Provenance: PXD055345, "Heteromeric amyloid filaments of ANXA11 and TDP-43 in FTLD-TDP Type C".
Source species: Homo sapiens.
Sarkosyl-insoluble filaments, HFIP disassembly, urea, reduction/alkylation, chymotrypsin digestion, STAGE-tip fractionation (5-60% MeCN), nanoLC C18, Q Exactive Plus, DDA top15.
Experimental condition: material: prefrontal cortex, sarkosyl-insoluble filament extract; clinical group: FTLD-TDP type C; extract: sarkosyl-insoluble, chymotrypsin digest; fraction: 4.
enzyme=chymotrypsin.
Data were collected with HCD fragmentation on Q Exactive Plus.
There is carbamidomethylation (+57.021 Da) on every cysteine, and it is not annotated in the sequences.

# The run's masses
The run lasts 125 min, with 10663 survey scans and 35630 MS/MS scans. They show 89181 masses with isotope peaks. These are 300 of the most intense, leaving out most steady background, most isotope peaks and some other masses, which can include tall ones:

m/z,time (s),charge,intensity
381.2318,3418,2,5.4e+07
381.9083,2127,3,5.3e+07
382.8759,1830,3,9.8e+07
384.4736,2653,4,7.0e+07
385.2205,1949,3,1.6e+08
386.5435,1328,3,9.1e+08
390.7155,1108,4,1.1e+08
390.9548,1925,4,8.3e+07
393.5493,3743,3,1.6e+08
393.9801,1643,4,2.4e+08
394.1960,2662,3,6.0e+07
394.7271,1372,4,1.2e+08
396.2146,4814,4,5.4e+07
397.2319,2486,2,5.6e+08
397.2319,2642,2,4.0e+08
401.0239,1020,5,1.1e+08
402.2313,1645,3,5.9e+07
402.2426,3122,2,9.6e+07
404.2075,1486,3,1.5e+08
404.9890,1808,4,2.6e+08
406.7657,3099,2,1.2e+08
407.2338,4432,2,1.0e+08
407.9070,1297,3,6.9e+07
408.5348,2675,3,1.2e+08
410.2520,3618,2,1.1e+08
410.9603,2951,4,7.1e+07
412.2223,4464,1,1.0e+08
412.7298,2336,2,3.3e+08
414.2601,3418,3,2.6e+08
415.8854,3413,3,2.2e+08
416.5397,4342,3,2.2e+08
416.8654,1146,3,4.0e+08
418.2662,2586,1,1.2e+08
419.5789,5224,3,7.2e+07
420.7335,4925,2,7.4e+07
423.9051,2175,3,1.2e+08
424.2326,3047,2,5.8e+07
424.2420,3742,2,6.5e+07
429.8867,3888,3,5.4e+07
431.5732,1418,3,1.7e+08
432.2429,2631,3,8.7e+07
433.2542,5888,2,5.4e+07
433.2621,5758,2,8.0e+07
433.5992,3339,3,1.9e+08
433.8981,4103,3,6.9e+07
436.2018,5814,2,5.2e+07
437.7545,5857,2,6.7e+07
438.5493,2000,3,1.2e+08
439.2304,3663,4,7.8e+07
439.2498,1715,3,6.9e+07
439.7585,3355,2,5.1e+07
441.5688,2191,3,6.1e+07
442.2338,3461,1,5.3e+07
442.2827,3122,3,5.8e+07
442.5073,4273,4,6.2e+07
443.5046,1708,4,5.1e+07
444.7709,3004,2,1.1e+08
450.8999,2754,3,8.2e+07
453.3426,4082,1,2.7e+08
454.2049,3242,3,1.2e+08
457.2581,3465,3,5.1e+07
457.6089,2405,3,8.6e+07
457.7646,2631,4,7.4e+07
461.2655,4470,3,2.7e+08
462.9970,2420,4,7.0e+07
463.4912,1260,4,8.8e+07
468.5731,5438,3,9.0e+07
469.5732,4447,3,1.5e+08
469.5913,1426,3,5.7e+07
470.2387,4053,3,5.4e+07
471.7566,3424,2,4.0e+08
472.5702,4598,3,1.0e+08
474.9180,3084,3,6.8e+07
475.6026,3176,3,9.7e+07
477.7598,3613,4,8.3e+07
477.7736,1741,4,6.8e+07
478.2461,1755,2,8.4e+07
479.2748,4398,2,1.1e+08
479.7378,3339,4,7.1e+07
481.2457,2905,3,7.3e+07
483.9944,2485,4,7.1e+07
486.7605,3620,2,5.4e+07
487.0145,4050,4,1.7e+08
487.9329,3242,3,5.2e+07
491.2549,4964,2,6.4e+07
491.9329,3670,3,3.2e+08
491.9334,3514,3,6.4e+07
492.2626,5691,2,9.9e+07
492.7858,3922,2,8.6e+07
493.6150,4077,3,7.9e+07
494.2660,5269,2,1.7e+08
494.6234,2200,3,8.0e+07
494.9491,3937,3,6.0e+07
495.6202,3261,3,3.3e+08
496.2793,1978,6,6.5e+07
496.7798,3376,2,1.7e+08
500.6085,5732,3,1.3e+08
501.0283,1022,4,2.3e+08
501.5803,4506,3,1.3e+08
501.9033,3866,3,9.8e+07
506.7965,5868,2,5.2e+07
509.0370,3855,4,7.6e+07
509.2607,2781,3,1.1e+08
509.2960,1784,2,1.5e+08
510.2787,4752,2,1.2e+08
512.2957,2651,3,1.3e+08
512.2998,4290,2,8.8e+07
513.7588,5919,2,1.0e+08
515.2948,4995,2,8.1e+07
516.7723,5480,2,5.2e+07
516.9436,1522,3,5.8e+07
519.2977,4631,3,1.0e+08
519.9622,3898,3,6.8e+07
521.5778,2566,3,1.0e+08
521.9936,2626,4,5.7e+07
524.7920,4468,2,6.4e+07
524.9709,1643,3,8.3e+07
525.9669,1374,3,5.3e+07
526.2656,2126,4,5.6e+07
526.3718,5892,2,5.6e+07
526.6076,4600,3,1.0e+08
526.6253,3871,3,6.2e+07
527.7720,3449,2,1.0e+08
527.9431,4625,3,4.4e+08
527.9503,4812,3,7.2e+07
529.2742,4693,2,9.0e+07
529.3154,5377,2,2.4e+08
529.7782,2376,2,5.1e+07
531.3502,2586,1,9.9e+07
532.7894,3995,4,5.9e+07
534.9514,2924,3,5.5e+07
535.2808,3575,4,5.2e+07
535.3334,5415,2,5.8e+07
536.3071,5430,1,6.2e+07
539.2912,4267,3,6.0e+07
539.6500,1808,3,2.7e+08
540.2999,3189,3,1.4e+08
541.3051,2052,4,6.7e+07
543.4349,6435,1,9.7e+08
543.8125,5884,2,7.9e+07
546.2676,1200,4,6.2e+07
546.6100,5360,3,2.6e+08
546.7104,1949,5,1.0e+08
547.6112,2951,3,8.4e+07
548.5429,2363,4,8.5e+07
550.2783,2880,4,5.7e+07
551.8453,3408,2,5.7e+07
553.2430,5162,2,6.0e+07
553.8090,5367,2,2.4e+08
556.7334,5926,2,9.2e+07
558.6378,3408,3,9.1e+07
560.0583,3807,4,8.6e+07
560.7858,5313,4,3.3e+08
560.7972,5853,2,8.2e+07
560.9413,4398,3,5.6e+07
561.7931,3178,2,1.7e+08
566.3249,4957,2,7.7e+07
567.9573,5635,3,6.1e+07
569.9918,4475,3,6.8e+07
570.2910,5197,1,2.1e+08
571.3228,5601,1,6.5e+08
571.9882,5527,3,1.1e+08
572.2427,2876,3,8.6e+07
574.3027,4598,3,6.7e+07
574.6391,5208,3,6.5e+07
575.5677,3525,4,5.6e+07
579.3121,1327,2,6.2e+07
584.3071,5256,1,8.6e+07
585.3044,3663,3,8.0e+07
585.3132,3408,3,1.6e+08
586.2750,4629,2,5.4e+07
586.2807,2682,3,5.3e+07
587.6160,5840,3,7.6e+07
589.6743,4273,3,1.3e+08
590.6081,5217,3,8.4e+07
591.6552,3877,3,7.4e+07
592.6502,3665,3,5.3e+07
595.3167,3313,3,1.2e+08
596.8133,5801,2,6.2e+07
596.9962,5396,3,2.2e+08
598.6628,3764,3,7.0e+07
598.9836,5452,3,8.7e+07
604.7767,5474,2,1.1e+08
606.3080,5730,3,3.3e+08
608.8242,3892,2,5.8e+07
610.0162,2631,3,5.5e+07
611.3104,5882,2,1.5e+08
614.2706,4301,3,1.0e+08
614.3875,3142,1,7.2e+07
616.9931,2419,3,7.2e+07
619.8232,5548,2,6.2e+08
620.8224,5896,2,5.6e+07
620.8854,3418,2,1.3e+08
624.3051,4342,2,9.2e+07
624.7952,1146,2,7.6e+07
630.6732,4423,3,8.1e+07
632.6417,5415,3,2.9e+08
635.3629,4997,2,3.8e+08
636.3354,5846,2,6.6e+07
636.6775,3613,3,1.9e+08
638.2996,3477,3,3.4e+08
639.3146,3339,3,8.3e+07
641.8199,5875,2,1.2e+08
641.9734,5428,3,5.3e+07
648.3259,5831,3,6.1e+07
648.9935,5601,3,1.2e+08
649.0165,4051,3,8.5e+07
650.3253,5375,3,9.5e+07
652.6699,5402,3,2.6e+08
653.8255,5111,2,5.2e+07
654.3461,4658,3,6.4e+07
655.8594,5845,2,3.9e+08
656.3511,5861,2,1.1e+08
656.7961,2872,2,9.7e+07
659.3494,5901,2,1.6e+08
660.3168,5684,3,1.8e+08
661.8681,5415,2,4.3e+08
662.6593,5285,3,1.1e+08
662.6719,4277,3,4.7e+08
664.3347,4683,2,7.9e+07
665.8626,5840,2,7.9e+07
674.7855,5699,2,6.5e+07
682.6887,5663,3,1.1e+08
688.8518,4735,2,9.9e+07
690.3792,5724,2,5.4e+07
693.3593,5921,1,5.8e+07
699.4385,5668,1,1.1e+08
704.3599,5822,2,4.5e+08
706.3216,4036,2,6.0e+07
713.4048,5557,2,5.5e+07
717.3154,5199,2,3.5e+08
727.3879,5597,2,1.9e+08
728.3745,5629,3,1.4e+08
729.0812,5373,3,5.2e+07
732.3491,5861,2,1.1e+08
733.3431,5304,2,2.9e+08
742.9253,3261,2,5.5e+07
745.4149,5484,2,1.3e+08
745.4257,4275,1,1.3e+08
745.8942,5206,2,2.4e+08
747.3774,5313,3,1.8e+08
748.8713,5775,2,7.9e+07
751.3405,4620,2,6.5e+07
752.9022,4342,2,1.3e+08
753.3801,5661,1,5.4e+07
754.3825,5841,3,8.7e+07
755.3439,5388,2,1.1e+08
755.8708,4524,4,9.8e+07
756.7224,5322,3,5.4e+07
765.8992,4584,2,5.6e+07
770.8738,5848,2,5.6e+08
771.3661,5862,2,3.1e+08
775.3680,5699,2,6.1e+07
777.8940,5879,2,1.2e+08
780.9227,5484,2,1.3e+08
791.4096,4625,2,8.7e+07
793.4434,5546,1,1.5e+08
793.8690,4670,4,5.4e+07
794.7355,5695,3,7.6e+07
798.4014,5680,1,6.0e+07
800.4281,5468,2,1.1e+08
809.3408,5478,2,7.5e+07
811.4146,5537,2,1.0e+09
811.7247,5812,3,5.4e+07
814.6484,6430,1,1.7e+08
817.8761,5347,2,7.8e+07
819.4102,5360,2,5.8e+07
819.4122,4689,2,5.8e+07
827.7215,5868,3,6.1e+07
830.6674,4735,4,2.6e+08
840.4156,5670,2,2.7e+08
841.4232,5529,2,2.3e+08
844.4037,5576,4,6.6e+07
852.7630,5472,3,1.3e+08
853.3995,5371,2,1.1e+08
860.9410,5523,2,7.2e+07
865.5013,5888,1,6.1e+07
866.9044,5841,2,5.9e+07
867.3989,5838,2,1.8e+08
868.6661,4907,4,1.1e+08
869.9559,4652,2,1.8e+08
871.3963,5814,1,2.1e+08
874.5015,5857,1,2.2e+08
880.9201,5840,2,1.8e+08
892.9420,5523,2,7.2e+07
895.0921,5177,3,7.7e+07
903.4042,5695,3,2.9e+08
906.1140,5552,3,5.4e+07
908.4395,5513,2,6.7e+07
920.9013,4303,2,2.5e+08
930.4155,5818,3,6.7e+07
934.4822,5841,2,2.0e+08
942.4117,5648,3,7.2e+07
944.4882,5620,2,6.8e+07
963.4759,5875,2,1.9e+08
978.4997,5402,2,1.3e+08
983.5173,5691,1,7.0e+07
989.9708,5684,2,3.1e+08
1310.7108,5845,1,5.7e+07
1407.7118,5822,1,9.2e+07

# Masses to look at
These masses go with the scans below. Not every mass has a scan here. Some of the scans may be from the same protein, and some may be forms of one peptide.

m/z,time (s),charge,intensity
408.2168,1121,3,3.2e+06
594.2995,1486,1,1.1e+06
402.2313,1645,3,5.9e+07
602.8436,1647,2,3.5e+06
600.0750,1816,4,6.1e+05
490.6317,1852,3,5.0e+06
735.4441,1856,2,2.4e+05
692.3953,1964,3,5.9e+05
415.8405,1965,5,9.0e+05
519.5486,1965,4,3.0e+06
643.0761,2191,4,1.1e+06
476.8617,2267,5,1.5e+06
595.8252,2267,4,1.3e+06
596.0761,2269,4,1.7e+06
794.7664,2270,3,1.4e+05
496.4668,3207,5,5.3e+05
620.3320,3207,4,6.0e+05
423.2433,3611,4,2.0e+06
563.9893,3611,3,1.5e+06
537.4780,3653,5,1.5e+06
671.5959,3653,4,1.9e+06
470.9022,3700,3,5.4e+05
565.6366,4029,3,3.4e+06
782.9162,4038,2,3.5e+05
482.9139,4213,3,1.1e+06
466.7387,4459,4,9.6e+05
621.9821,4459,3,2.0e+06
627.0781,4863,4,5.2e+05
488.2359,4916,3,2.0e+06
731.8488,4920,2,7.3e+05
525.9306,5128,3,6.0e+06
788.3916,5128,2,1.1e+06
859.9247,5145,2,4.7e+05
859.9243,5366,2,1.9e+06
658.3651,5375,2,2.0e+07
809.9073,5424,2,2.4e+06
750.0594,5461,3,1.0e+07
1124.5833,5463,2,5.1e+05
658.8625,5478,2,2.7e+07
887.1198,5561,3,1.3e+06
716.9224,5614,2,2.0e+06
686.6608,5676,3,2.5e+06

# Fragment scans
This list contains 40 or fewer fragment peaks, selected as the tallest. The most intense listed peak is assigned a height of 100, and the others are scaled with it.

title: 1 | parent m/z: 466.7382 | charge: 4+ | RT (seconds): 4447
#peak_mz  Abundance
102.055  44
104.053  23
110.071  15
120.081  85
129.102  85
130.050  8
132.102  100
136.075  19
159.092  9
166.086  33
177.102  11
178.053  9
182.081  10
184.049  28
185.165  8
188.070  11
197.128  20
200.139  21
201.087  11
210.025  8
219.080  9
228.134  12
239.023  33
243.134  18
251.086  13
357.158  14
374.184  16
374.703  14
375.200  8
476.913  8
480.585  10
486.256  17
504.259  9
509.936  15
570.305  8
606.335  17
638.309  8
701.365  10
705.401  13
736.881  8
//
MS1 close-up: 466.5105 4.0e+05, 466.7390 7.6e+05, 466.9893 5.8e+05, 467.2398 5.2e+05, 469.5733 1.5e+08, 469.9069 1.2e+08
Peak identities: 132.102 y1 +L; 374.184 b3 +KMN; 701.365 b12 2+; 243.134 y2-H2O; 736.881 y13-H2O 2+; 357.158 b3-NH3; 102.055 immonium E; 104.053 immonium M; 120.081 immonium F
First choice: KMNPPKFSKVEDMAEL
Chance of being right: 60%

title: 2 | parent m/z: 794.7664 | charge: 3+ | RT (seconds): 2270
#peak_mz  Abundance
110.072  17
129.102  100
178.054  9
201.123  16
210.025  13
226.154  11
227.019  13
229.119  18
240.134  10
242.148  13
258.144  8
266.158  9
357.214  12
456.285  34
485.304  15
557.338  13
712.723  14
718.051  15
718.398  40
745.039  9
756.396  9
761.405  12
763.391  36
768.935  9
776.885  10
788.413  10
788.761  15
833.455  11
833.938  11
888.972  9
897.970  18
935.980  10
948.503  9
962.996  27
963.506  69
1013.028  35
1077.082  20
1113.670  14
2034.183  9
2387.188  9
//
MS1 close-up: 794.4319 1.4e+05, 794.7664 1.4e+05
Peak identities: 485.304 y4; 1113.670 y9; 557.338 y9 2+; 768.935 y13 2+; 833.455 y14 2+ +E; 962.996 y16 2+ +MQ; 229.119 b2 +VE; 357.214 b3 +K; 456.285 b4 +V; 948.503 b16 2+; 242.148 y2-H2O; 888.972 y15-NH3 2+; 201.123 a2; 788.413 prec-NH3 3+; 110.072 immonium H; 963.506 y16 2+ iso1
First choice: VEKVMQEQGTHPKFQKPKQL isolated at M+2
Chance of being right: 65%
Next best: VEKVMQ[Deamidated]EQGTHPKFQKPKQL isolated at M+1, 25%

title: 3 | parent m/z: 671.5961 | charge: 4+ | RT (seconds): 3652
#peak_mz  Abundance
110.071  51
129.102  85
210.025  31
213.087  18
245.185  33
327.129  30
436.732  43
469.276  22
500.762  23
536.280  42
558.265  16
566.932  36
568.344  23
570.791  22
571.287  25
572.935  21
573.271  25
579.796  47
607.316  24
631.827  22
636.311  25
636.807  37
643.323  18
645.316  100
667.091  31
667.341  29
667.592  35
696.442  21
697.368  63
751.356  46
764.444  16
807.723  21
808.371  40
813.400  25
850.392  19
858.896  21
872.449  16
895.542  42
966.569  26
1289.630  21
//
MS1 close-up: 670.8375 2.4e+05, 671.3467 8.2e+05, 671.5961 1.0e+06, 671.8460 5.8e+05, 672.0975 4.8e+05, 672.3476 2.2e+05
Peak identities: 245.185 y2 +LL; 469.276 y4 +SH; 568.344 y5 +V; 696.442 y6 +K; 895.542 y8 +AQ; 966.569 y9 +A; 697.368 y13 2+; 129.102 b2 2+ +KK; 872.449 b7; 436.732 b7 2+; 500.762 b8 2+ +Q; 536.280 b9 2+ +A; 579.796 b10 2+ +S; 1289.630 b11 +M; 645.316 b11 2+; 751.356 b13 2+ +PD; 808.371 b14 2+ +N; 858.896 b15 2+ +T; 572.935 b15 3+; 813.400 b22 3+; 570.791 b10-H2O 2+; 571.287 b10-NH3 2+; 636.311 b11-H2O 2+; 636.807 b11-NH3 2+; 850.392 b15-NH3 2+; 667.091 prec-NH3 4+; 213.087 PD internal; 327.129 PDN internal; 110.071 immonium H; 573.271 b15 3+ iso1; 667.341 prec-NH3 4+ iso1; 667.592 prec-NH3 4+ iso2
First choice: KKERNTDQASMPDNTAAQKVSHLL isolated at M+1
Chance of being right: 99%

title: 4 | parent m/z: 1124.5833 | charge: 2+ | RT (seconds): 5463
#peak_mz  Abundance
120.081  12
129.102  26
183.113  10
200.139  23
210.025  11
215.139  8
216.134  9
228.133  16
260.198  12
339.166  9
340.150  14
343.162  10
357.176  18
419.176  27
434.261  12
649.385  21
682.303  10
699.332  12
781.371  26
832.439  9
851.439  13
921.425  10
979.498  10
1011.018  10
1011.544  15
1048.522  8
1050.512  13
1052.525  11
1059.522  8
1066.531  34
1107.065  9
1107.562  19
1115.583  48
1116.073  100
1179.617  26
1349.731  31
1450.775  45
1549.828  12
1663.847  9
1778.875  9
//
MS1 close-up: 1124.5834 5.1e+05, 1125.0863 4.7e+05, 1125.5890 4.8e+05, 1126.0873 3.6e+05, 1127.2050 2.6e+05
Peak identities: 260.198 y2 +KL; 434.261 y4 +SS; 649.385 y6 +SK; 851.439 y8 +SD; 979.498 y9 +Q; 1066.531 y10 +S; 1179.617 y11 +L; 1349.731 y13 +GL; 1450.775 y14 +T; 1549.828 y15 +V; 832.439 y16 2+ +N; 1011.018 y19 2+ +ELD; 228.133 b2 +QV; 357.176 b3 +E; 699.332 b6 +LDN; 1048.522 y10-H2O; 339.166 b3-H2O; 340.150 b3-NH3; 682.303 b6-NH3; 781.371 b7-NH3; 1052.525 b10-NH3; 1050.512 b20-NH3 2+; 200.139 a2; 1115.583 prec-H2O 2+; 1116.073 prec-NH3 2+; 216.134 SK internal; 343.162 LDN internal
First choice: QVELDNVTGLLSQSDSKSSKL
Chance of being right: 99%

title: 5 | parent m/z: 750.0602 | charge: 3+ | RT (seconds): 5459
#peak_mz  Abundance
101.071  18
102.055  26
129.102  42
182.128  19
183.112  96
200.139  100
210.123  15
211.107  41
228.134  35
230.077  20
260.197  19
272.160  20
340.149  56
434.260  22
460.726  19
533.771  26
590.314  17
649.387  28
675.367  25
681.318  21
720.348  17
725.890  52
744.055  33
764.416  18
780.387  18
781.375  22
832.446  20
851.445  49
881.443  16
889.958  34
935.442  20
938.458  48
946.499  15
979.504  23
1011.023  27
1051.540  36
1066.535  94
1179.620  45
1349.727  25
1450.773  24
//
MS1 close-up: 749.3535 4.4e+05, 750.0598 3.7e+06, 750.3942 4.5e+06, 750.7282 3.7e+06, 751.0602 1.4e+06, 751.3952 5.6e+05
The same neutral mass as scan 4, at another charge and at about the same time. Recurring here: that scan's y8, y9, y10, y11, y13, y14, y16 2+ and y19 2+.
Peak identities: 260.197 y2 +KL; 434.260 y4 +SS; 649.387 y6 +SK; 764.416 y7 +D; 851.445 y8 +S; 979.504 y9 +Q; 1066.535 y10 +S; 533.771 y10 2+; 1179.620 y11 +L; 590.314 y11 2+; 1349.727 y13 +GL; 675.367 y13 2+; 1450.773 y14 +T; 725.890 y14 2+; 832.446 y16 2+ +NV; 889.958 y17 2+ +D; 946.499 y18 2+ +L; 1011.023 y19 2+ +E; 228.134 b2 +QV; 210.123 b2-H2O; 211.107 b2-NH3; 340.149 b3-NH3; 681.318 b6-H2O; 780.387 b7-H2O; 781.375 b7-NH3; 881.443 b8-H2O; 938.458 b9-H2O; 1051.540 b10-H2O; 101.071 a1; 200.139 a2; 744.055 prec-H2O 3+; 230.077 DN internal; 272.160 TGL internal; 102.055 immonium E
First choice: QVELDNVTGLLSQSDSKSSKL
Chance of being right: 99%

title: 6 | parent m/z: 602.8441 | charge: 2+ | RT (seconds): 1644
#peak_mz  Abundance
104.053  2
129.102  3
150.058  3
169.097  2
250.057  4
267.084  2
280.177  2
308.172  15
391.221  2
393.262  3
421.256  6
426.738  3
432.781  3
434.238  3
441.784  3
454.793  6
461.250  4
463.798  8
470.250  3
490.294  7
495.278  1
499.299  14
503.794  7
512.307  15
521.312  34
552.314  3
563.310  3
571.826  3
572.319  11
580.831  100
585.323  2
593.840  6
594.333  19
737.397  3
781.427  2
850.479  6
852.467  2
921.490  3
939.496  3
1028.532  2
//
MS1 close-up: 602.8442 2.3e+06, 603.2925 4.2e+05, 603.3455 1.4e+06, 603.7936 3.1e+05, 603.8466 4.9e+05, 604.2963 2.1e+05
Peak identities: 737.397 y6; 850.479 y7 +I; 503.794 y8 2+ +R; 454.793 b8 2+; 512.307 b9 2+ +D; 495.278 y8-NH3 2+; 593.840 prec-H2O 2+; 594.333 prec-NH3 2+
First choice: TPRIKVGRDY
Chance of being right: 99%

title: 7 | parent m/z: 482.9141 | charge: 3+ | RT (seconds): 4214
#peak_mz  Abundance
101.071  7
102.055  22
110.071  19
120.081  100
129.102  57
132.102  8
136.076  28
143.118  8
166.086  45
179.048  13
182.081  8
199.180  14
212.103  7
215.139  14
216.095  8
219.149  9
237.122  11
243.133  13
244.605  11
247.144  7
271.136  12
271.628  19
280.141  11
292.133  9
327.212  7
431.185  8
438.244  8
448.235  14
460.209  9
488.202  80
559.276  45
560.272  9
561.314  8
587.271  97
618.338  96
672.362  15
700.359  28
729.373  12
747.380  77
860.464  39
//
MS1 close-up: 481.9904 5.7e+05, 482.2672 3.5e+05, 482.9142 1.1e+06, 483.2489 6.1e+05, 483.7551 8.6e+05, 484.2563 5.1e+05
Peak identities: 179.048 y1 +C; 292.133 y2 +I; 448.235 y3 +R; 561.314 y4 +I; 618.338 y5 +G; 747.380 y6 +E; 860.464 y7 +L; 431.185 b3 +RCN; 216.095 b3 2+; 488.202 b4 +G; 244.605 b4 2+; 587.271 b5 +V; 700.359 b6 +L; 729.373 y6-H2O; 460.209 a4; 559.276 a5; 672.362 a6; 215.139 LE-CO internal; 243.133 LE internal; 327.212 GIR internal; 102.055 immonium E
First choice: RCNGVLEGIRIC
Chance of being right: 99%

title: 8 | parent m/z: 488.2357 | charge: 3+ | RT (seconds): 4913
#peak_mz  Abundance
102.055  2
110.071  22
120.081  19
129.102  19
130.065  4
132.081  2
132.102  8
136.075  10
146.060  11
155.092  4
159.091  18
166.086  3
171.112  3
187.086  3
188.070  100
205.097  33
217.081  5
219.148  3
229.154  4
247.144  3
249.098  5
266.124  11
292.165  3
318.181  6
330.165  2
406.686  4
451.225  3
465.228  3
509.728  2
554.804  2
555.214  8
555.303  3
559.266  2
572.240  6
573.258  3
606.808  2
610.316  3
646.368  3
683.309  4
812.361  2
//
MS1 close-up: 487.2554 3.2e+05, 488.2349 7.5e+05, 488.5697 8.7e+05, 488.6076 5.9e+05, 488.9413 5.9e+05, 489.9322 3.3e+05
Peak identities: 205.097 y1 +W; 318.181 y2 +L; 266.124 b2 +HQ; 555.214 b5 +SSD; 683.309 b6 +K; 465.228 b8 2+ +FV; 573.258 b10 2+ +SE; 187.086 y1-H2O; 249.098 b2-NH3; 812.361 b7-H2O; 406.686 b7-H2O 2+; 330.165 SEL internal; 102.055 immonium E; 110.071 immonium H; 120.081 immonium F; 159.091 immonium W
First choice: HQSSDKFVSELW
Chance of being right: 99%

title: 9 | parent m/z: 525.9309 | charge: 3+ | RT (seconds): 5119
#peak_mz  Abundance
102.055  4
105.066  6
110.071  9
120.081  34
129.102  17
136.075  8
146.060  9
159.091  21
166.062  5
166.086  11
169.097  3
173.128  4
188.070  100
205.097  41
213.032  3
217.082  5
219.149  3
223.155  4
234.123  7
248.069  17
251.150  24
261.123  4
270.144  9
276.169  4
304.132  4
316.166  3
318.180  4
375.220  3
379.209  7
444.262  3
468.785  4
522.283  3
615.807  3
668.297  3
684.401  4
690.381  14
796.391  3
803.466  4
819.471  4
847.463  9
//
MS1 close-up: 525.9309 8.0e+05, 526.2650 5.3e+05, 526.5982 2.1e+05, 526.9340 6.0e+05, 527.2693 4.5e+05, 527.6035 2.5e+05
Against scan 8, the neutral mass is about 113.09 Da heavier. The peaks in common include that scan's y1 and y2. Moved by the same mass: that scan's b2 to 379.209 (b3 here), b5 to 668.297 (b6 here), b6 to 796.391 (b7 here).
Peak identities: 205.097 y1 +W; 318.180 y2 +L; 251.150 b2 +LH; 379.209 b3 +Q; 668.297 b6 +SSD; 796.391 b7 +K; 223.155 a2; 102.055 immonium E; 110.071 immonium H; 120.081 immonium F; 159.091 immonium W
First choice: LHQSSDKFVSELW
Chance of being right: 99%

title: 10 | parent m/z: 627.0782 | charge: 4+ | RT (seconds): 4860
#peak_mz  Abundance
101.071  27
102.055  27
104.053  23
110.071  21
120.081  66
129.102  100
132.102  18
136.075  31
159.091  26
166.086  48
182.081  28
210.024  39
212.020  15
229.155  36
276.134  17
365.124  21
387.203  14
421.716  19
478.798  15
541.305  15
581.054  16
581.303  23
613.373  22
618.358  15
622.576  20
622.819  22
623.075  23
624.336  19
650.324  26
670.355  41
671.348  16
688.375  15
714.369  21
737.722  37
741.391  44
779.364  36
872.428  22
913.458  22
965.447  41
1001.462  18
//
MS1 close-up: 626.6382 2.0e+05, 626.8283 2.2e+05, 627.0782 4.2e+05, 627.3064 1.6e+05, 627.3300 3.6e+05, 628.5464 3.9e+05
Peak identities: 166.086 y1 +F; 624.336 y10 2+; 688.375 y11 2+ +K; 541.305 b5; 670.355 b6 +E; 741.391 b7 +A; 872.428 b8 +M; 1001.462 b9 +E; 737.722 b19 3+; 276.134 y2-H2O; 622.576 prec-NH3 4+; 101.071 immonium Q; 102.055 immonium E; 104.053 immonium M; 120.081 immonium F
First choice: ARALEEAMEQKAELERLNKQF isolated at M+1
Chance of being right: 90%

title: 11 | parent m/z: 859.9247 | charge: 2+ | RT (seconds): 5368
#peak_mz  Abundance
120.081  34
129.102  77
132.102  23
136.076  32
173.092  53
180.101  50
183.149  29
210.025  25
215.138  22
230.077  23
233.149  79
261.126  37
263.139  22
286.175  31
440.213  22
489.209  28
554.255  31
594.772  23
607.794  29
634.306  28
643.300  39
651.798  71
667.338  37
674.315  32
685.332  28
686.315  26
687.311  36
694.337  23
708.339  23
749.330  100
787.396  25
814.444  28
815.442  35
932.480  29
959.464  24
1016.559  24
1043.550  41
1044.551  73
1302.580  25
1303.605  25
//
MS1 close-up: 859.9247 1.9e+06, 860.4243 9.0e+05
Peak identities: 132.102 y1 +L; 233.149 y2 +T; 261.126 b2 +LM[Oxidation]; 634.306 b5 +KNM; 749.330 b6 +D; 959.464 b8 +PL; 594.772 b10 2+ +ND; 1302.580 b11 +N; 651.798 b11 2+; 708.339 b12 2+ +I; 215.138 y2-H2O; 286.175 y3-H2O; 685.332 b6-CH4SO; 440.213 DPLN internal; 489.209 KNMD internal; 554.255 PLNDN internal; 667.338 PLNDNI internal
First choice: LM[Oxidation]KNMDPLNDNIATL
Chance of being right: 95%

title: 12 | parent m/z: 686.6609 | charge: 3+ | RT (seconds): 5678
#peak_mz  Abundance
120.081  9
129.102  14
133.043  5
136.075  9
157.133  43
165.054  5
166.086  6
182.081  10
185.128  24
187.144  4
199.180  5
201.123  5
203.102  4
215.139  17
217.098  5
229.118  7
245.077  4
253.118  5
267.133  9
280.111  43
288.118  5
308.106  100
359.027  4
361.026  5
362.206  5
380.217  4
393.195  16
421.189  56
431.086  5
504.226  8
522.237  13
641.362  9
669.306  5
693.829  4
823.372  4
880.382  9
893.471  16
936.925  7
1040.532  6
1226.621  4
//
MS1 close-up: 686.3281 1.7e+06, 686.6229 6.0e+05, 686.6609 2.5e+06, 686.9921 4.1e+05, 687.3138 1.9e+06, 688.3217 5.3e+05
Peak identities: 166.086 y1 +F; 253.118 y2 +S; 893.471 y8; 1040.532 y9 +F; 1226.621 y10 +W; 693.829 y11 2+ +C; 880.382 y14 2+ +DEE; 936.925 y15 2+ +L; 185.128 b2 +AL; 157.133 a2; 288.118 ATD internal; 641.362 PKATDK internal; 120.081 immonium F; 133.043 immonium C(cam)
First choice: ALLDEECWFPKATDKSF isolated at M+1
Chance of being right: 99%

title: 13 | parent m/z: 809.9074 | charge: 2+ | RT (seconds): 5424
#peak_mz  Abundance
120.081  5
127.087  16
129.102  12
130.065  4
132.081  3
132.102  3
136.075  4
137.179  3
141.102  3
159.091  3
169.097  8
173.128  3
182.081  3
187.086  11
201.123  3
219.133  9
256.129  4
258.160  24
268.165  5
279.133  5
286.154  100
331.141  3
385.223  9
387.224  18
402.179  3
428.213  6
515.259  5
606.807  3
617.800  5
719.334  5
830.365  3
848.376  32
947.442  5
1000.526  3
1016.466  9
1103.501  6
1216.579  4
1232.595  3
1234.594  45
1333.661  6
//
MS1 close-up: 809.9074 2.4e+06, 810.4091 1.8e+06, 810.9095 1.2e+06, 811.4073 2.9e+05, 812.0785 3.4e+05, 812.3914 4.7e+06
Peak identities: 132.102 y1 +L; 219.133 y2 +S; 387.224 y4 +PA; 1234.594 y12; 617.800 y12 2+; 1333.661 y13 +V; 286.154 b2 +VW; 385.223 b3 +V; 1232.595 b11; 201.123 y2-H2O; 1216.579 y12-H2O; 258.160 a2; 141.102 PA-CO internal; 169.097 PA internal; 256.129 PAS internal; 428.213 PSDK internal; 120.081 immonium F; 159.091 immonium W
First choice: VWVPSDKSGFEPASL
Chance of being right: 90%

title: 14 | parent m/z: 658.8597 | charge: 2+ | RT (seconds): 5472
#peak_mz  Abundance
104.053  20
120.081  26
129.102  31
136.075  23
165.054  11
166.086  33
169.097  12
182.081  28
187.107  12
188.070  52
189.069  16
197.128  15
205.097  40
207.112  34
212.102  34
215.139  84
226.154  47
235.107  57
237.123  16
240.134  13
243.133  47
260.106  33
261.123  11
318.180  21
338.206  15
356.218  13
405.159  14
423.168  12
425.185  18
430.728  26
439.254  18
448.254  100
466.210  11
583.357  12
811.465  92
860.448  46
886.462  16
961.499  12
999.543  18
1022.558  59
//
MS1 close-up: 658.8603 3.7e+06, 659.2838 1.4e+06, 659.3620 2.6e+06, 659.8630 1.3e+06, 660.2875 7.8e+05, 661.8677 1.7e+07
Peak identities: 166.086 y1 +F; 448.254 y4 +PKG; 860.448 y8; 430.728 y8 2+; 961.499 y9 +T; 243.133 b2 +EI; 356.218 b3 +L; 205.097 y2-H2O; 338.206 b3-H2O; 439.254 b4-H2O; 215.139 a2; 120.081 immonium F
First choice: EILTPN[Deamidated]SIPKGF
Chance of being right: 85%

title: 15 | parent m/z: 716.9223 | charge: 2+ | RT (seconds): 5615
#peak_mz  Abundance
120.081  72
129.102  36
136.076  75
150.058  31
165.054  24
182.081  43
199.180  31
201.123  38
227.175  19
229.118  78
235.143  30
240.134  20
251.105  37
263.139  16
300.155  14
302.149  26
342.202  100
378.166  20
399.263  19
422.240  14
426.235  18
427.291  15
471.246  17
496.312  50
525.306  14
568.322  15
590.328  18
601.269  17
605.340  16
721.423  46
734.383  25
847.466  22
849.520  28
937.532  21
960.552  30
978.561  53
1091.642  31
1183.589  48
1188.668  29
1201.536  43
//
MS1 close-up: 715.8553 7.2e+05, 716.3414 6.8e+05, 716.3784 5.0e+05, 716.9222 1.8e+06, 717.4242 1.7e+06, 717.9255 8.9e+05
Peak identities: 399.263 y4; 496.312 y5 +P; 721.423 y8 +PAG; 849.520 y9 +K; 978.561 y10 +E; 1091.642 y11 +I; 229.118 b2 +ID; 342.202 b3 +L; 937.532 b9; 1188.668 b12 +PPG; 227.175 y2-H2O; 960.552 y10-H2O; 201.123 a2; 426.235 EKPA internal; 471.246 DLIE internal
First choice: IDLIEKPAGPPGIL
Chance of being right: 99%

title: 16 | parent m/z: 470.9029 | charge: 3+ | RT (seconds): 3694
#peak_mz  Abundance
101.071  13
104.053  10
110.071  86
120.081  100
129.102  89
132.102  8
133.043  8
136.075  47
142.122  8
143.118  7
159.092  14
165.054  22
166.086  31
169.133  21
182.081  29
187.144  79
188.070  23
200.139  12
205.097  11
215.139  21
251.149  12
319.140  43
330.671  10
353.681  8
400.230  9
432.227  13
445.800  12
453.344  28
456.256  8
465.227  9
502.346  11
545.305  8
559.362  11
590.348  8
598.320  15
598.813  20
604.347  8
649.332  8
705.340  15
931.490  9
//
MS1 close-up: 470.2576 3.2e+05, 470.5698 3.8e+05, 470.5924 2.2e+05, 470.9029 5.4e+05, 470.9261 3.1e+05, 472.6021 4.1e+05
Peak identities: 182.081 y1 +Y; 319.140 y2 +H; 432.227 y3 +I; 545.305 y4 +I; 705.340 y5 +C; 110.071 immonium H; 120.081 immonium F; 133.043 immonium C(cam); 136.075 immonium Y
First choice: KDKADFCIIHY isolated at M+1
Chance of being right: 98%

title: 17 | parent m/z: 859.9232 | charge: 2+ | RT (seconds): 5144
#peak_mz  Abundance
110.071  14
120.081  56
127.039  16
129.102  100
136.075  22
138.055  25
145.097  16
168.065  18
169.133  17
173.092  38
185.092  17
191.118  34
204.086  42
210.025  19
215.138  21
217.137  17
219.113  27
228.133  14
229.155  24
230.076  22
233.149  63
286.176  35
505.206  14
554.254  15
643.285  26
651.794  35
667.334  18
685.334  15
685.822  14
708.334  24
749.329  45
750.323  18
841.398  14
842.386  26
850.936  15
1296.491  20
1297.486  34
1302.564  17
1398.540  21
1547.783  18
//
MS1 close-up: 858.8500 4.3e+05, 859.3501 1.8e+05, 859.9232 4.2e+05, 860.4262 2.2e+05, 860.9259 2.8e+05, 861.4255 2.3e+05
Same precursor as scan 11, but 4 min earlier. A modification may sit on another residue here, which would move the fragments between the two sites. Recurring here: that scan's b6, b11 2+, b12 2+ and y2.
Peak identities: 233.149 y2 +TL; 749.329 b6; 651.794 b11 2+; 708.334 b12 2+ +I; 215.138 y2-H2O; 286.176 y3-H2O; 685.334 b6-CH4SO; 643.285 b11-NH3 2+; 217.137 a2; 505.206 KNM[Oxidation]D internal; 554.254 PLNDN internal; 667.334 PLNDNI internal
First choice: LMKNM[Oxidation]DPLNDNIATL
Chance of being right: 65%
Next best: LM[Oxidation]KNMDPLNDNIATL, 25%

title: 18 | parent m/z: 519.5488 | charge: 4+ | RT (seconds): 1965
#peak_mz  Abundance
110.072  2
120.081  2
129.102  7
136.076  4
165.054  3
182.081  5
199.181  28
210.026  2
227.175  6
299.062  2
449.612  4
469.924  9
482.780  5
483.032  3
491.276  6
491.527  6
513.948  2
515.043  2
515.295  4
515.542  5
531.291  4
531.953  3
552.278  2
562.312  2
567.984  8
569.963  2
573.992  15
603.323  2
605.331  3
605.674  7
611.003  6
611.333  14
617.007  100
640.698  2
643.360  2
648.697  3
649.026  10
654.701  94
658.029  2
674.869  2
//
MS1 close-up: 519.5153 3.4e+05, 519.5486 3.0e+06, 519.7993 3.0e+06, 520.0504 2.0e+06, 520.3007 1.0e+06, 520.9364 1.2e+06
Peak identities: 552.278 y4; 674.869 y11 2+; 531.291 y13 3+ +SR; 573.992 y14 3+ +K; 617.007 y15 3+ +E; 654.701 y16 3+ +L; 491.276 y16 4+; 227.175 b2 +LL; 199.181 a2; 515.043 prec-H2O 4+; 515.295 prec-NH3 4+; 120.081 immonium F; 491.527 y16 4+ iso1; 515.542 prec-NH3 4+ iso1
First choice: LLEKSRAIRQAKEERTF
Chance of being right: 90%

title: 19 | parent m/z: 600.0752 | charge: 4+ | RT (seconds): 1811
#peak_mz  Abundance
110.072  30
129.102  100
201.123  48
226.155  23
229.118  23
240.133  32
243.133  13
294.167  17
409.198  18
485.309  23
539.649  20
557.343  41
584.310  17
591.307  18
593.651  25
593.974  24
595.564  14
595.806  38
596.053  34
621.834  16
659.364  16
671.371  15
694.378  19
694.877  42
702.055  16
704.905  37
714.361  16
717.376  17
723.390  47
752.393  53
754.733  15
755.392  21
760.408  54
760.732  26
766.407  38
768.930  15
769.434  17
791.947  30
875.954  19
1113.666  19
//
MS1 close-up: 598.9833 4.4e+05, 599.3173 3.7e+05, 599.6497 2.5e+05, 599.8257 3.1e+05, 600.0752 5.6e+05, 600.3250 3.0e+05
Peak identities: 485.309 y4; 1113.666 y9; 557.343 y9 2+; 704.905 y12 2+ +GTH; 768.930 y13 2+ +Q; 723.390 y18 3+; 766.407 y19 3+ +E; 229.118 b2 +VE; 243.133 y2-NH3; 760.408 y13-NH3 2+; 201.123 a2; 595.564 prec-NH3 4+; 110.072 immonium H; 769.434 y13 2+ iso1
First choice: VEKVM[Oxidation]QEQGTHPKFQKPKQL isolated at M+1
Chance of being right: 90%

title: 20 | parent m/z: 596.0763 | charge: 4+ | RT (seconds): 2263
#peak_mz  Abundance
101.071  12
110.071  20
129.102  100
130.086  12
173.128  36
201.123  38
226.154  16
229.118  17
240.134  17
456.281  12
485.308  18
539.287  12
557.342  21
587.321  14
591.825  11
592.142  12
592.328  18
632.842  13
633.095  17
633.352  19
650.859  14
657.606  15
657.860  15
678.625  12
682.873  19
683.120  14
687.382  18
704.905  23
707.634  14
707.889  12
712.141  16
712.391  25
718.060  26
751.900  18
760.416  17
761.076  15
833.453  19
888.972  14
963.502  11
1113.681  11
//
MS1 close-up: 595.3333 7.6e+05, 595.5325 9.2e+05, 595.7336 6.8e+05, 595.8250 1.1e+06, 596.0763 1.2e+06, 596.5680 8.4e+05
Peak identities: 485.308 y4; 1113.681 y9; 557.342 y9 2+; 704.905 y12 2+ +GTH; 833.453 y14 2+ +EQ; 718.060 y18 3+; 761.076 y19 3+ +E; 229.118 b2 +VE; 456.281 b4 +KV; 587.321 b5 +M; 760.416 y13-NH3 2+; 888.972 y15-NH3 2+; 201.123 a2; 101.071 immonium Q; 110.071 immonium H
First choice: VEKVMQEQGTHPKFQKPKQL isolated at M+1
Chance of being right: 90%

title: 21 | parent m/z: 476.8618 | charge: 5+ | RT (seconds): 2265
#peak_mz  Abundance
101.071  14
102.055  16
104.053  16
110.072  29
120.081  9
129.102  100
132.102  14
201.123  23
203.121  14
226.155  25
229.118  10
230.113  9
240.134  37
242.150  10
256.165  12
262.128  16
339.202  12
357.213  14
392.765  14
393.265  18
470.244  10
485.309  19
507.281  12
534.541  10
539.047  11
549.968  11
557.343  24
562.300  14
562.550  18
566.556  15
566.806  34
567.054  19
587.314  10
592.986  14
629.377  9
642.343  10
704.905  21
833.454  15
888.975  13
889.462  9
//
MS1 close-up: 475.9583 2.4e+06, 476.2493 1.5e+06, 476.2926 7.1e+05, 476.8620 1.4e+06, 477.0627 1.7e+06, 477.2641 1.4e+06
Peak identities: 132.102 y1 +L; 485.309 y4 +PKQ; 557.343 y9 2+; 704.905 y12 2+ +GTH; 833.454 y14 2+ +EQ; 642.343 y16 3+ +MQ; 229.118 b2 +VE; 357.213 b3 +K; 242.150 y2-H2O; 888.975 y15-NH3 2+; 339.202 b3-H2O; 201.123 a2; 629.377 PKFQK internal; 101.071 immonium Q; 102.055 immonium E; 104.053 immonium M; 110.072 immonium H; 120.081 immonium F
First choice: VEKVMQEQGTHPKFQKPKQL
Chance of being right: 90%

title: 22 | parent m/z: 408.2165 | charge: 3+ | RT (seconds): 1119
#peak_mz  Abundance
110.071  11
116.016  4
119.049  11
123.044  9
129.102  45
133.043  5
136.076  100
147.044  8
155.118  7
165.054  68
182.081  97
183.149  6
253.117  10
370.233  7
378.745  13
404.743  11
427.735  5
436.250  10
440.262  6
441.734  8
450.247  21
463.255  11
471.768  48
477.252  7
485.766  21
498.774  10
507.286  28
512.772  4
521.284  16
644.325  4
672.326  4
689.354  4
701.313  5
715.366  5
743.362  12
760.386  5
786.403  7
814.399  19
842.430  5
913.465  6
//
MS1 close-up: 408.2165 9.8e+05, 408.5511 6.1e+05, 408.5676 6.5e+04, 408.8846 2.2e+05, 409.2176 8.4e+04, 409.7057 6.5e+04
Peak identities: 182.081 y1 +Y; 253.117 y2 +A; 370.233 b6 2+; 450.247 b7 2+ +C; 485.766 b8 2+ +A; 521.284 b9 2+ +A; 441.734 b7-NH3 2+; 477.252 b8-NH3 2+; 512.772 b9-NH3 2+; 133.043 immonium C(cam); 136.076 immonium Y
First choice: KVLQRNCAAY
Chance of being right: 45%
Next best: KVIQRNCAAY, 45%

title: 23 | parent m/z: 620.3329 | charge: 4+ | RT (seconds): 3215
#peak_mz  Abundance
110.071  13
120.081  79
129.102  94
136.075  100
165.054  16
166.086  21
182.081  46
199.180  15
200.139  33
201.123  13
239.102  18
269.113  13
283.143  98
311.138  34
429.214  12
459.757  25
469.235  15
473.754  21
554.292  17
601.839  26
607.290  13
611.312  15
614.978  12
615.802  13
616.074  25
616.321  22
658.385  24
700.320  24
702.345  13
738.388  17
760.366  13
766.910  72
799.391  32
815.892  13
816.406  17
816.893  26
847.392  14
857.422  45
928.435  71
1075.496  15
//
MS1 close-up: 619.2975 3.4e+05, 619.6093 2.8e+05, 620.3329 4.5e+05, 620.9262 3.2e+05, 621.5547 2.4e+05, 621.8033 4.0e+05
Peak identities: 601.839 y10 2+; 658.385 y11 2+ +L; 738.388 y12 2+ +C; 766.910 y13 2+ +G; 129.102 b2 2+ +KK; 473.754 b8 2+; 469.235 b12 3+; 200.139 y3-NH3 2+; 616.074 prec-NH3 4+; 616.321 prec-NH3 4+ iso1
First choice: KKKMEDSVGCLETAEEVKRKL
Chance of being right: 90%

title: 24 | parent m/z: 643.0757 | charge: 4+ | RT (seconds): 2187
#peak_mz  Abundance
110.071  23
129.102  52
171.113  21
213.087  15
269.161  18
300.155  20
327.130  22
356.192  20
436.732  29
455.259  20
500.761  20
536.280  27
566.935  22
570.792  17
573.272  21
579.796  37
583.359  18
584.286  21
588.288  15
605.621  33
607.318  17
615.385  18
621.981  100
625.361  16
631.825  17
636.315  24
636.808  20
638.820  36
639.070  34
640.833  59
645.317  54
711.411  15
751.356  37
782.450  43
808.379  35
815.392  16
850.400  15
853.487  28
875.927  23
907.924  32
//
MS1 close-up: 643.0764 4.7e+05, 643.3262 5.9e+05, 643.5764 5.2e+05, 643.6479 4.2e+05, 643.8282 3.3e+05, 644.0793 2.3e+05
Peak identities: 269.161 y2 +HL; 356.192 y3 +S; 455.259 y4 +V; 583.359 y5 +K; 711.411 y6 +Q; 782.450 y7 +A; 853.487 y8 +A; 640.833 y12 2+; 129.102 b2 2+ +KK; 436.732 b7 2+; 500.761 b8 2+ +Q; 536.280 b9 2+ +A; 579.796 b10 2+ +S; 645.317 b11 2+ +M; 751.356 b13 2+ +PD; 808.379 b14 2+ +N; 631.825 y12-H2O 2+; 570.792 b10-H2O 2+; 636.315 b11-H2O 2+; 636.808 b11-NH3 2+; 638.820 prec-NH3 4+; 213.087 PD internal; 327.130 PDN internal; 110.071 immonium H; 639.070 prec-NH3 4+ iso1
First choice: KKERNTDQASMPDNTAAQKVSHL
Chance of being right: 99%

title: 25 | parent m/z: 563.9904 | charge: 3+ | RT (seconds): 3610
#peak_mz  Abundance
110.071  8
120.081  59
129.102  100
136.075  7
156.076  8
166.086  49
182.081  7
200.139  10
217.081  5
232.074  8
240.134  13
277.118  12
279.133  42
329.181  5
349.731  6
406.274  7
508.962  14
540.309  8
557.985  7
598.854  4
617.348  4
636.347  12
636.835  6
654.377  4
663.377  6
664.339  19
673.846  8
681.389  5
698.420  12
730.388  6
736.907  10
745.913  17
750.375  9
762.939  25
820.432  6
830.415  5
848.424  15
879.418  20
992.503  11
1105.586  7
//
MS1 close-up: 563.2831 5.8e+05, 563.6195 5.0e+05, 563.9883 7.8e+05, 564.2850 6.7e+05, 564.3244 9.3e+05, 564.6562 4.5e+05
Peak identities: 166.086 y1 +F; 750.375 y6; 879.418 y7 +E; 992.503 y8 +L; 1105.586 y9 +L; 617.348 y10 2+ +K; 681.389 y11 2+ +K; 745.913 y12 2+ +E; 540.309 y13 3+ +K; 200.139 b2 +AK; 329.181 b3 +E; 349.731 b6 2+ +KKL; 406.274 b7 2+ +L; 698.420 b12 2+; 762.939 b13 2+ +E; 277.118 y2-H2O; 736.907 y12-H2O 2+; 557.985 prec-H2O 3+; 120.081 immonium F
First choice: AKEKKLLEDRIAEF
Chance of being right: 99%

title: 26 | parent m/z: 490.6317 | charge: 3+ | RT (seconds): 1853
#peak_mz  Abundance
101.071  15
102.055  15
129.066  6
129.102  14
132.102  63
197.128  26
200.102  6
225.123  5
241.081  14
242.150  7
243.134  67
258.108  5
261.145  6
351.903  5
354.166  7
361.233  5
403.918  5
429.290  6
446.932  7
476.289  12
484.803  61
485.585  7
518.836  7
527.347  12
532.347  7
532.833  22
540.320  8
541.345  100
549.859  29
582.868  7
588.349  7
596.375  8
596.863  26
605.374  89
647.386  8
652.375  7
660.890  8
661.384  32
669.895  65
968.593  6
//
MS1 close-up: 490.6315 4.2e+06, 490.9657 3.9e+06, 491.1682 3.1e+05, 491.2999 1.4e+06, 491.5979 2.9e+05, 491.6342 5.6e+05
Peak identities: 132.102 y1 +L; 261.145 y2 +E; 968.593 b8; 484.803 b8 2+; 541.345 b9 2+ +L; 605.374 b10 2+ +Q; 669.895 b11 2+ +E; 243.134 y2-H2O; 476.289 b8-NH3 2+; 532.833 b9-NH3 2+; 596.863 b10-NH3 2+; 660.890 b11-H2O 2+; 661.384 b11-NH3 2+; 200.102 AQ internal; 242.150 QL internal; 258.108 QE internal; 101.071 immonium Q; 102.055 immonium E
First choice: KRKKVEAQLQEL
Chance of being right: 90%

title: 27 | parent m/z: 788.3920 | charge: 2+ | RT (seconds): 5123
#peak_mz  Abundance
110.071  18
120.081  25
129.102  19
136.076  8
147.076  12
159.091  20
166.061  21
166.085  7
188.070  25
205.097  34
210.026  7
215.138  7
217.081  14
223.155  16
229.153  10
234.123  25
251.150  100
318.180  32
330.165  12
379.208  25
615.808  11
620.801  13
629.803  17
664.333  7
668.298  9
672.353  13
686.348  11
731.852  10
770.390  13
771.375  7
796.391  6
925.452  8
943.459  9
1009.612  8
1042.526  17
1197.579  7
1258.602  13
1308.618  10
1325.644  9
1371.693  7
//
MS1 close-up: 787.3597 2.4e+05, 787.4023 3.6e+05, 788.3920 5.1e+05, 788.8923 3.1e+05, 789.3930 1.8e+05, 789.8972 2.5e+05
Same neutral mass as scan 9, in a different charge state and at about the same time. The peaks in common include scan 9's b2, b3, b6, b7, y1 and y2.
Peak identities: 205.097 y1 +W; 318.180 y2 +L; 1197.579 y10; 1325.644 y11 +Q; 731.852 y12 2+ +H; 251.150 b2 +LH; 379.208 b3 +Q; 668.298 b6 +SSD; 796.391 b7 +K; 943.459 b8 +F; 1042.526 b9 +V; 1258.602 b11 +SE; 629.803 b11 2+; 1371.693 b12 +L; 686.348 b12 2+; 1308.618 y11-NH3; 925.452 b8-H2O; 620.801 b11-H2O 2+; 223.155 a2; 217.081 SE internal; 330.165 SEL internal; 110.071 immonium H; 120.081 immonium F; 159.091 immonium W
First choice: LHQSSDKFVSELW
Chance of being right: 99%

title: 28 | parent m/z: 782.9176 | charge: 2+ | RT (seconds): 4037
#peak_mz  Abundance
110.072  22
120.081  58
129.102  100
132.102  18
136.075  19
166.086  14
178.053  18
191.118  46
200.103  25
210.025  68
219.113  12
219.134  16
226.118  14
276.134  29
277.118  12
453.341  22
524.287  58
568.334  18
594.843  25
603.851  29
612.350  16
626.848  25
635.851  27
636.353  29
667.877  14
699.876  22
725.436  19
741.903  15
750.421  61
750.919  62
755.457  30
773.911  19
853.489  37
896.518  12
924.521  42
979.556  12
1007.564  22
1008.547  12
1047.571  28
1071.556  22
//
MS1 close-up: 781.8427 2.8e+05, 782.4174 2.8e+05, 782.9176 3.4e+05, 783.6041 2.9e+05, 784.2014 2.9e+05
Peak identities: 166.086 y1 +F; 612.350 b5; 725.436 b6 +L; 853.489 b7 +Q; 924.521 b8 +A; 1071.556 b9 +M[Oxidation]; 635.851 b11 2+ +KA; 699.876 b12 2+ +Q; 276.134 y2-H2O; 277.118 y2-NH3; 1007.564 b9-CH4SO; 626.848 b11-H2O 2+; 750.421 prec-CH4SO 2+; 773.911 prec-NH3 2+; 120.081 immonium F; 636.353 b11 2+ iso1; 750.919 prec-CH4SO 2+ iso1
First choice: RLEVNLQAM[Oxidation]KAQF isolated at M+1
Chance of being right: 99%

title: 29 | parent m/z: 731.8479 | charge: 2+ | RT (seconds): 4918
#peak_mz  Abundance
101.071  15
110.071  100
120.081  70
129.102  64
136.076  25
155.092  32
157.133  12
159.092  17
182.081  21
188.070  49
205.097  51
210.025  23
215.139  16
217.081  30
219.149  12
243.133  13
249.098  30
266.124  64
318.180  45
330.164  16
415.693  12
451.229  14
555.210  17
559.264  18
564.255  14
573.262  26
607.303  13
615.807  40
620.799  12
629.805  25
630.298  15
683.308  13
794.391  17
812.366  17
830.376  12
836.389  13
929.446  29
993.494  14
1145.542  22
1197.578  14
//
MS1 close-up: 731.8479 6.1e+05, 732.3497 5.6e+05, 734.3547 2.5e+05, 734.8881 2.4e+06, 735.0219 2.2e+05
Same neutral mass as scan 8, in a different charge state and at about the same time. Shared peaks include that scan's b2, b5, b6, b10 2+, y1 and y2.
Peak identities: 205.097 y1 +W; 318.180 y2 +L; 1197.578 y10; 266.124 b2 +HQ; 555.210 b5 +SSD; 683.308 b6 +K; 830.376 b7 +F; 415.693 b7 2+; 929.446 b8 +V; 573.262 b10 2+ +SE; 629.805 b11 2+ +L; 249.098 b2-NH3; 812.366 b7-H2O; 564.255 b10-H2O 2+; 620.799 b11-H2O 2+; 215.139 EL-CO internal; 217.081 SE internal; 243.133 EL internal; 330.164 SEL internal; 101.071 immonium Q; 110.071 immonium H; 120.081 immonium F; 159.092 immonium W
First choice: HQSSDKFVSELW
Chance of being right: 99%

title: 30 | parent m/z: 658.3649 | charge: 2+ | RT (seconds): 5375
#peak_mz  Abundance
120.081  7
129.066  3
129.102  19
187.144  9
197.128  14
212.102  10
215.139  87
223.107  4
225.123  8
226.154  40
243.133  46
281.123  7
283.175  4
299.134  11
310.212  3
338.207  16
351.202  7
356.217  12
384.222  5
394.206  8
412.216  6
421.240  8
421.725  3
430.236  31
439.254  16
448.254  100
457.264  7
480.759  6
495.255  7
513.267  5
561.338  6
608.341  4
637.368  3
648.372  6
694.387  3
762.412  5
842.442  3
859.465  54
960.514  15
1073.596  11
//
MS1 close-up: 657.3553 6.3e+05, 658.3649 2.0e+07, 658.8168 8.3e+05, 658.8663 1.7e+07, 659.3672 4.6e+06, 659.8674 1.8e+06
Against scan 14, the neutral mass is about 0.99 Da lighter. Shared peaks include scan 14's b2, b3 and y4. Moved by the same mass, divided by the ion's charge: that scan's y8 to 859.465, y8 2+ to 430.236, y9 to 960.514.
Peak identities: 223.107 y2 +GF; 351.202 y3 +K; 448.254 y4 +P; 561.338 y5 +I; 648.372 y6 +S; 762.412 y7 +N; 859.465 y8 +P; 430.236 y8 2+; 960.514 y9 +T; 480.759 y9 2+; 1073.596 y10 +L; 243.133 b2 +EI; 356.217 b3 +L; 457.264 b4 +T; 842.442 y8-NH3; 421.725 y8-NH3 2+; 225.123 b2-H2O; 338.207 b3-H2O; 439.254 b4-H2O; 215.139 a2; 212.102 PN internal; 226.154 PK internal; 281.123 PNS-H2O internal; 283.175 PKG internal; 299.134 PNS internal; 412.216 PNSI internal; 637.368 PNSIPK internal; 120.081 immonium F
First choice: EILTPNSIPKGF
Chance of being right: 99%

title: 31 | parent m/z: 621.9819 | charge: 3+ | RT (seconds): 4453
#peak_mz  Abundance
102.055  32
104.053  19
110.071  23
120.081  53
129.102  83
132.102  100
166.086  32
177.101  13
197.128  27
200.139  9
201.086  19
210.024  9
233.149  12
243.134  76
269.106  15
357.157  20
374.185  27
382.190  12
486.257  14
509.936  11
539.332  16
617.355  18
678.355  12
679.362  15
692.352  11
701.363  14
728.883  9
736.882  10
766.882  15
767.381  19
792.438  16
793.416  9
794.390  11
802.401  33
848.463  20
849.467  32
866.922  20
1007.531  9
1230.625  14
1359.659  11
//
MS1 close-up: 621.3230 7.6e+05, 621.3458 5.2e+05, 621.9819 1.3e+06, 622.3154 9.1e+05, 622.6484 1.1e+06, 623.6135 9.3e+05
Peak identities: 132.102 y1 +L; 374.185 b3 +KMN; 701.363 b12 2+; 766.882 b13 2+ +M; 802.401 b14 2+ +A; 866.922 b15 2+ +E; 243.134 y2-H2O; 736.882 y13-H2O 2+; 794.390 y14-NH3 2+; 357.157 b3-NH3; 679.362 b6-NH3; 692.352 b12-H2O 2+; 201.086 AE internal; 102.055 immonium E; 104.053 immonium M; 120.081 immonium F; 767.381 b13 2+ iso1
First choice: KMNPPKFSKVEDMAEL
Chance of being right: 90%

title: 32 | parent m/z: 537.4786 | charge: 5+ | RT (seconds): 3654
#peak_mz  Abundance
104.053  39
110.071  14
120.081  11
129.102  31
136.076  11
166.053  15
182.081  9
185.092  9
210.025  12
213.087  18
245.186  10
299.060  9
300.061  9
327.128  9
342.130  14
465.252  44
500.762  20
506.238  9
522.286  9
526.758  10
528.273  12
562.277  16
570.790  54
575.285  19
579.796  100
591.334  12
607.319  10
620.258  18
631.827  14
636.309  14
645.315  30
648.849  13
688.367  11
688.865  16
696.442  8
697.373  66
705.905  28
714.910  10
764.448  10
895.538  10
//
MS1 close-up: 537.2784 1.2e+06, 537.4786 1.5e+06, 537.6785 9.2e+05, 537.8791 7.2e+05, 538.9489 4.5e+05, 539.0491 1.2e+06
Peak identities: 245.186 y2 +LL; 696.442 y6; 895.538 y8 +AQ; 591.334 y11 2+ +NTA; 648.849 y12 2+ +D; 697.373 y13 2+ +P; 465.252 y13 3+; 129.102 b2 2+ +KK; 500.762 b8 2+; 579.796 b10 2+ +AS; 645.315 b11 2+ +M; 688.367 y13-H2O 2+; 688.865 y13-NH3 2+; 570.790 b10-H2O 2+; 636.309 b11-H2O 2+; 185.092 PD-CO internal; 213.087 PD internal; 327.128 PDN internal; 104.053 immonium M; 110.071 immonium H
First choice: KKERNTDQASMPDNTAAQKVSHLL isolated at M+1
Chance of being right: 90%

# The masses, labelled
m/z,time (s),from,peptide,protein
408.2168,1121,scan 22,KVLQRNCAAY (I or L uncertain),MYH9 (or a close relative)
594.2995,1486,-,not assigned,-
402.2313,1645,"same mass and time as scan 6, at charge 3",TPRIKVGRDY,MYH9 (or a close relative)
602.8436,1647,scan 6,TPRIKVGRDY,MYH9 (or a close relative)
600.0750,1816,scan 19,VEKVM[Oxidation]QEQGTHPKFQKPKQL isolated at M+1,MYH9
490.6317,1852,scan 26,KRKKVEAQLQEL,MYH9
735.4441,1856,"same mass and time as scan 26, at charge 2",KRKKVEAQLQEL,MYH9
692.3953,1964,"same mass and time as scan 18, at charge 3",LLEKSRAIRQAKEERTF,MYH9
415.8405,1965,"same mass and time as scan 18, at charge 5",LLEKSRAIRQAKEERTF,MYH9
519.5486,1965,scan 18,LLEKSRAIRQAKEERTF,MYH9
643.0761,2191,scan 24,KKERNTDQASMPDNTAAQKVSHL,MYH9
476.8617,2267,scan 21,VEKVMQEQGTHPKFQKPKQL,MYH9
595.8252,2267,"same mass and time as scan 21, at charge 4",VEKVMQEQGTHPKFQKPKQL,MYH9
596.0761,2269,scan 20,VEKVMQEQGTHPKFQKPKQL isolated at M+1,MYH9
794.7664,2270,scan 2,VEKVMQEQGTHPKFQKPKQL isolated at M+2 (uncertain),MYH9
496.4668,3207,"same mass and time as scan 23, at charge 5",KKKMEDSVGCLETAEEVKRKL,MYH9
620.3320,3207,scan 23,KKKMEDSVGCLETAEEVKRKL,MYH9
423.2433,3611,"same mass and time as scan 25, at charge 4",AKEKKLLEDRIAEF,MYH9
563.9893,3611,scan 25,AKEKKLLEDRIAEF,MYH9
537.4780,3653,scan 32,KKERNTDQASMPDNTAAQKVSHLL isolated at M+1,MYH9
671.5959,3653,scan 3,KKERNTDQASMPDNTAAQKVSHLL isolated at M+1,MYH9
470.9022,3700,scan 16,KDKADFCIIHY isolated at M+1,MYH9 (or a close relative)
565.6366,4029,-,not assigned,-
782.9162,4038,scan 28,RLEVNLQAM[Oxidation]KAQF isolated at M+1,MYH9
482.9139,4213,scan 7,RCNGVLEGIRIC,MYH9 (or a close relative)
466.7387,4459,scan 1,KMNPPKFSKVEDMAEL (uncertain),"MYH9 (or a close relative), if the peptide is right"
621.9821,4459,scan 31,KMNPPKFSKVEDMAEL,MYH9 (or a close relative)
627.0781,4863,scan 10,ARALEEAMEQKAELERLNKQF isolated at M+1,MYH9
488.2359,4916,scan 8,HQSSDKFVSELW,MYH9
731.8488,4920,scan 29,HQSSDKFVSELW,MYH9
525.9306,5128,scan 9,LHQSSDKFVSELW,MYH9
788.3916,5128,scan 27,LHQSSDKFVSELW,MYH9
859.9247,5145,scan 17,LMKNM[Oxidation]DPLNDNIATL (site uncertain),MYH9
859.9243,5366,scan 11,LM[Oxidation]KNMDPLNDNIATL,MYH9
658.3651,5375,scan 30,EILTPNSIPKGF,MYH9
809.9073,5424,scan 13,VWVPSDKSGFEPASL,MYH9
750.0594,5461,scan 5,QVELDNVTGLLSQSDSKSSKL,MYH9
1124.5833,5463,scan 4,QVELDNVTGLLSQSDSKSSKL,MYH9
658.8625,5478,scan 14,EILTPN[Deamidated]SIPKGF,MYH9
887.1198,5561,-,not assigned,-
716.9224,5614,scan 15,IDLIEKPAGPPGIL,MYH9
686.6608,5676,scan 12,ALLDEECWFPKATDKSF isolated at M+1,MYH9 (or a close relative)

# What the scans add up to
- Scans 2, 3, 4, 5, 6, 7, 8, 9, 10, 11, 12, 13, 14, 15, 16, 17, 18, 19, 20, 21, 22, 23, 24, 25, 26, 27, 28, 29, 30, 31 and 32: 22 peptides of Myosin-9 (MYH9, P35579). These scans cover residues 32-46, 74-89, 258-274, 355-378, 391-400, 512-573, 585-612, 693-704, 722-733, 810-819, 991-1004, 1246-1257, 1279-1299, 1370-1390, 1482-1502 and 1557-1569 of its 1960 residues. 6 of the peptides could also come from a close relative. Scan 1 may belong here too.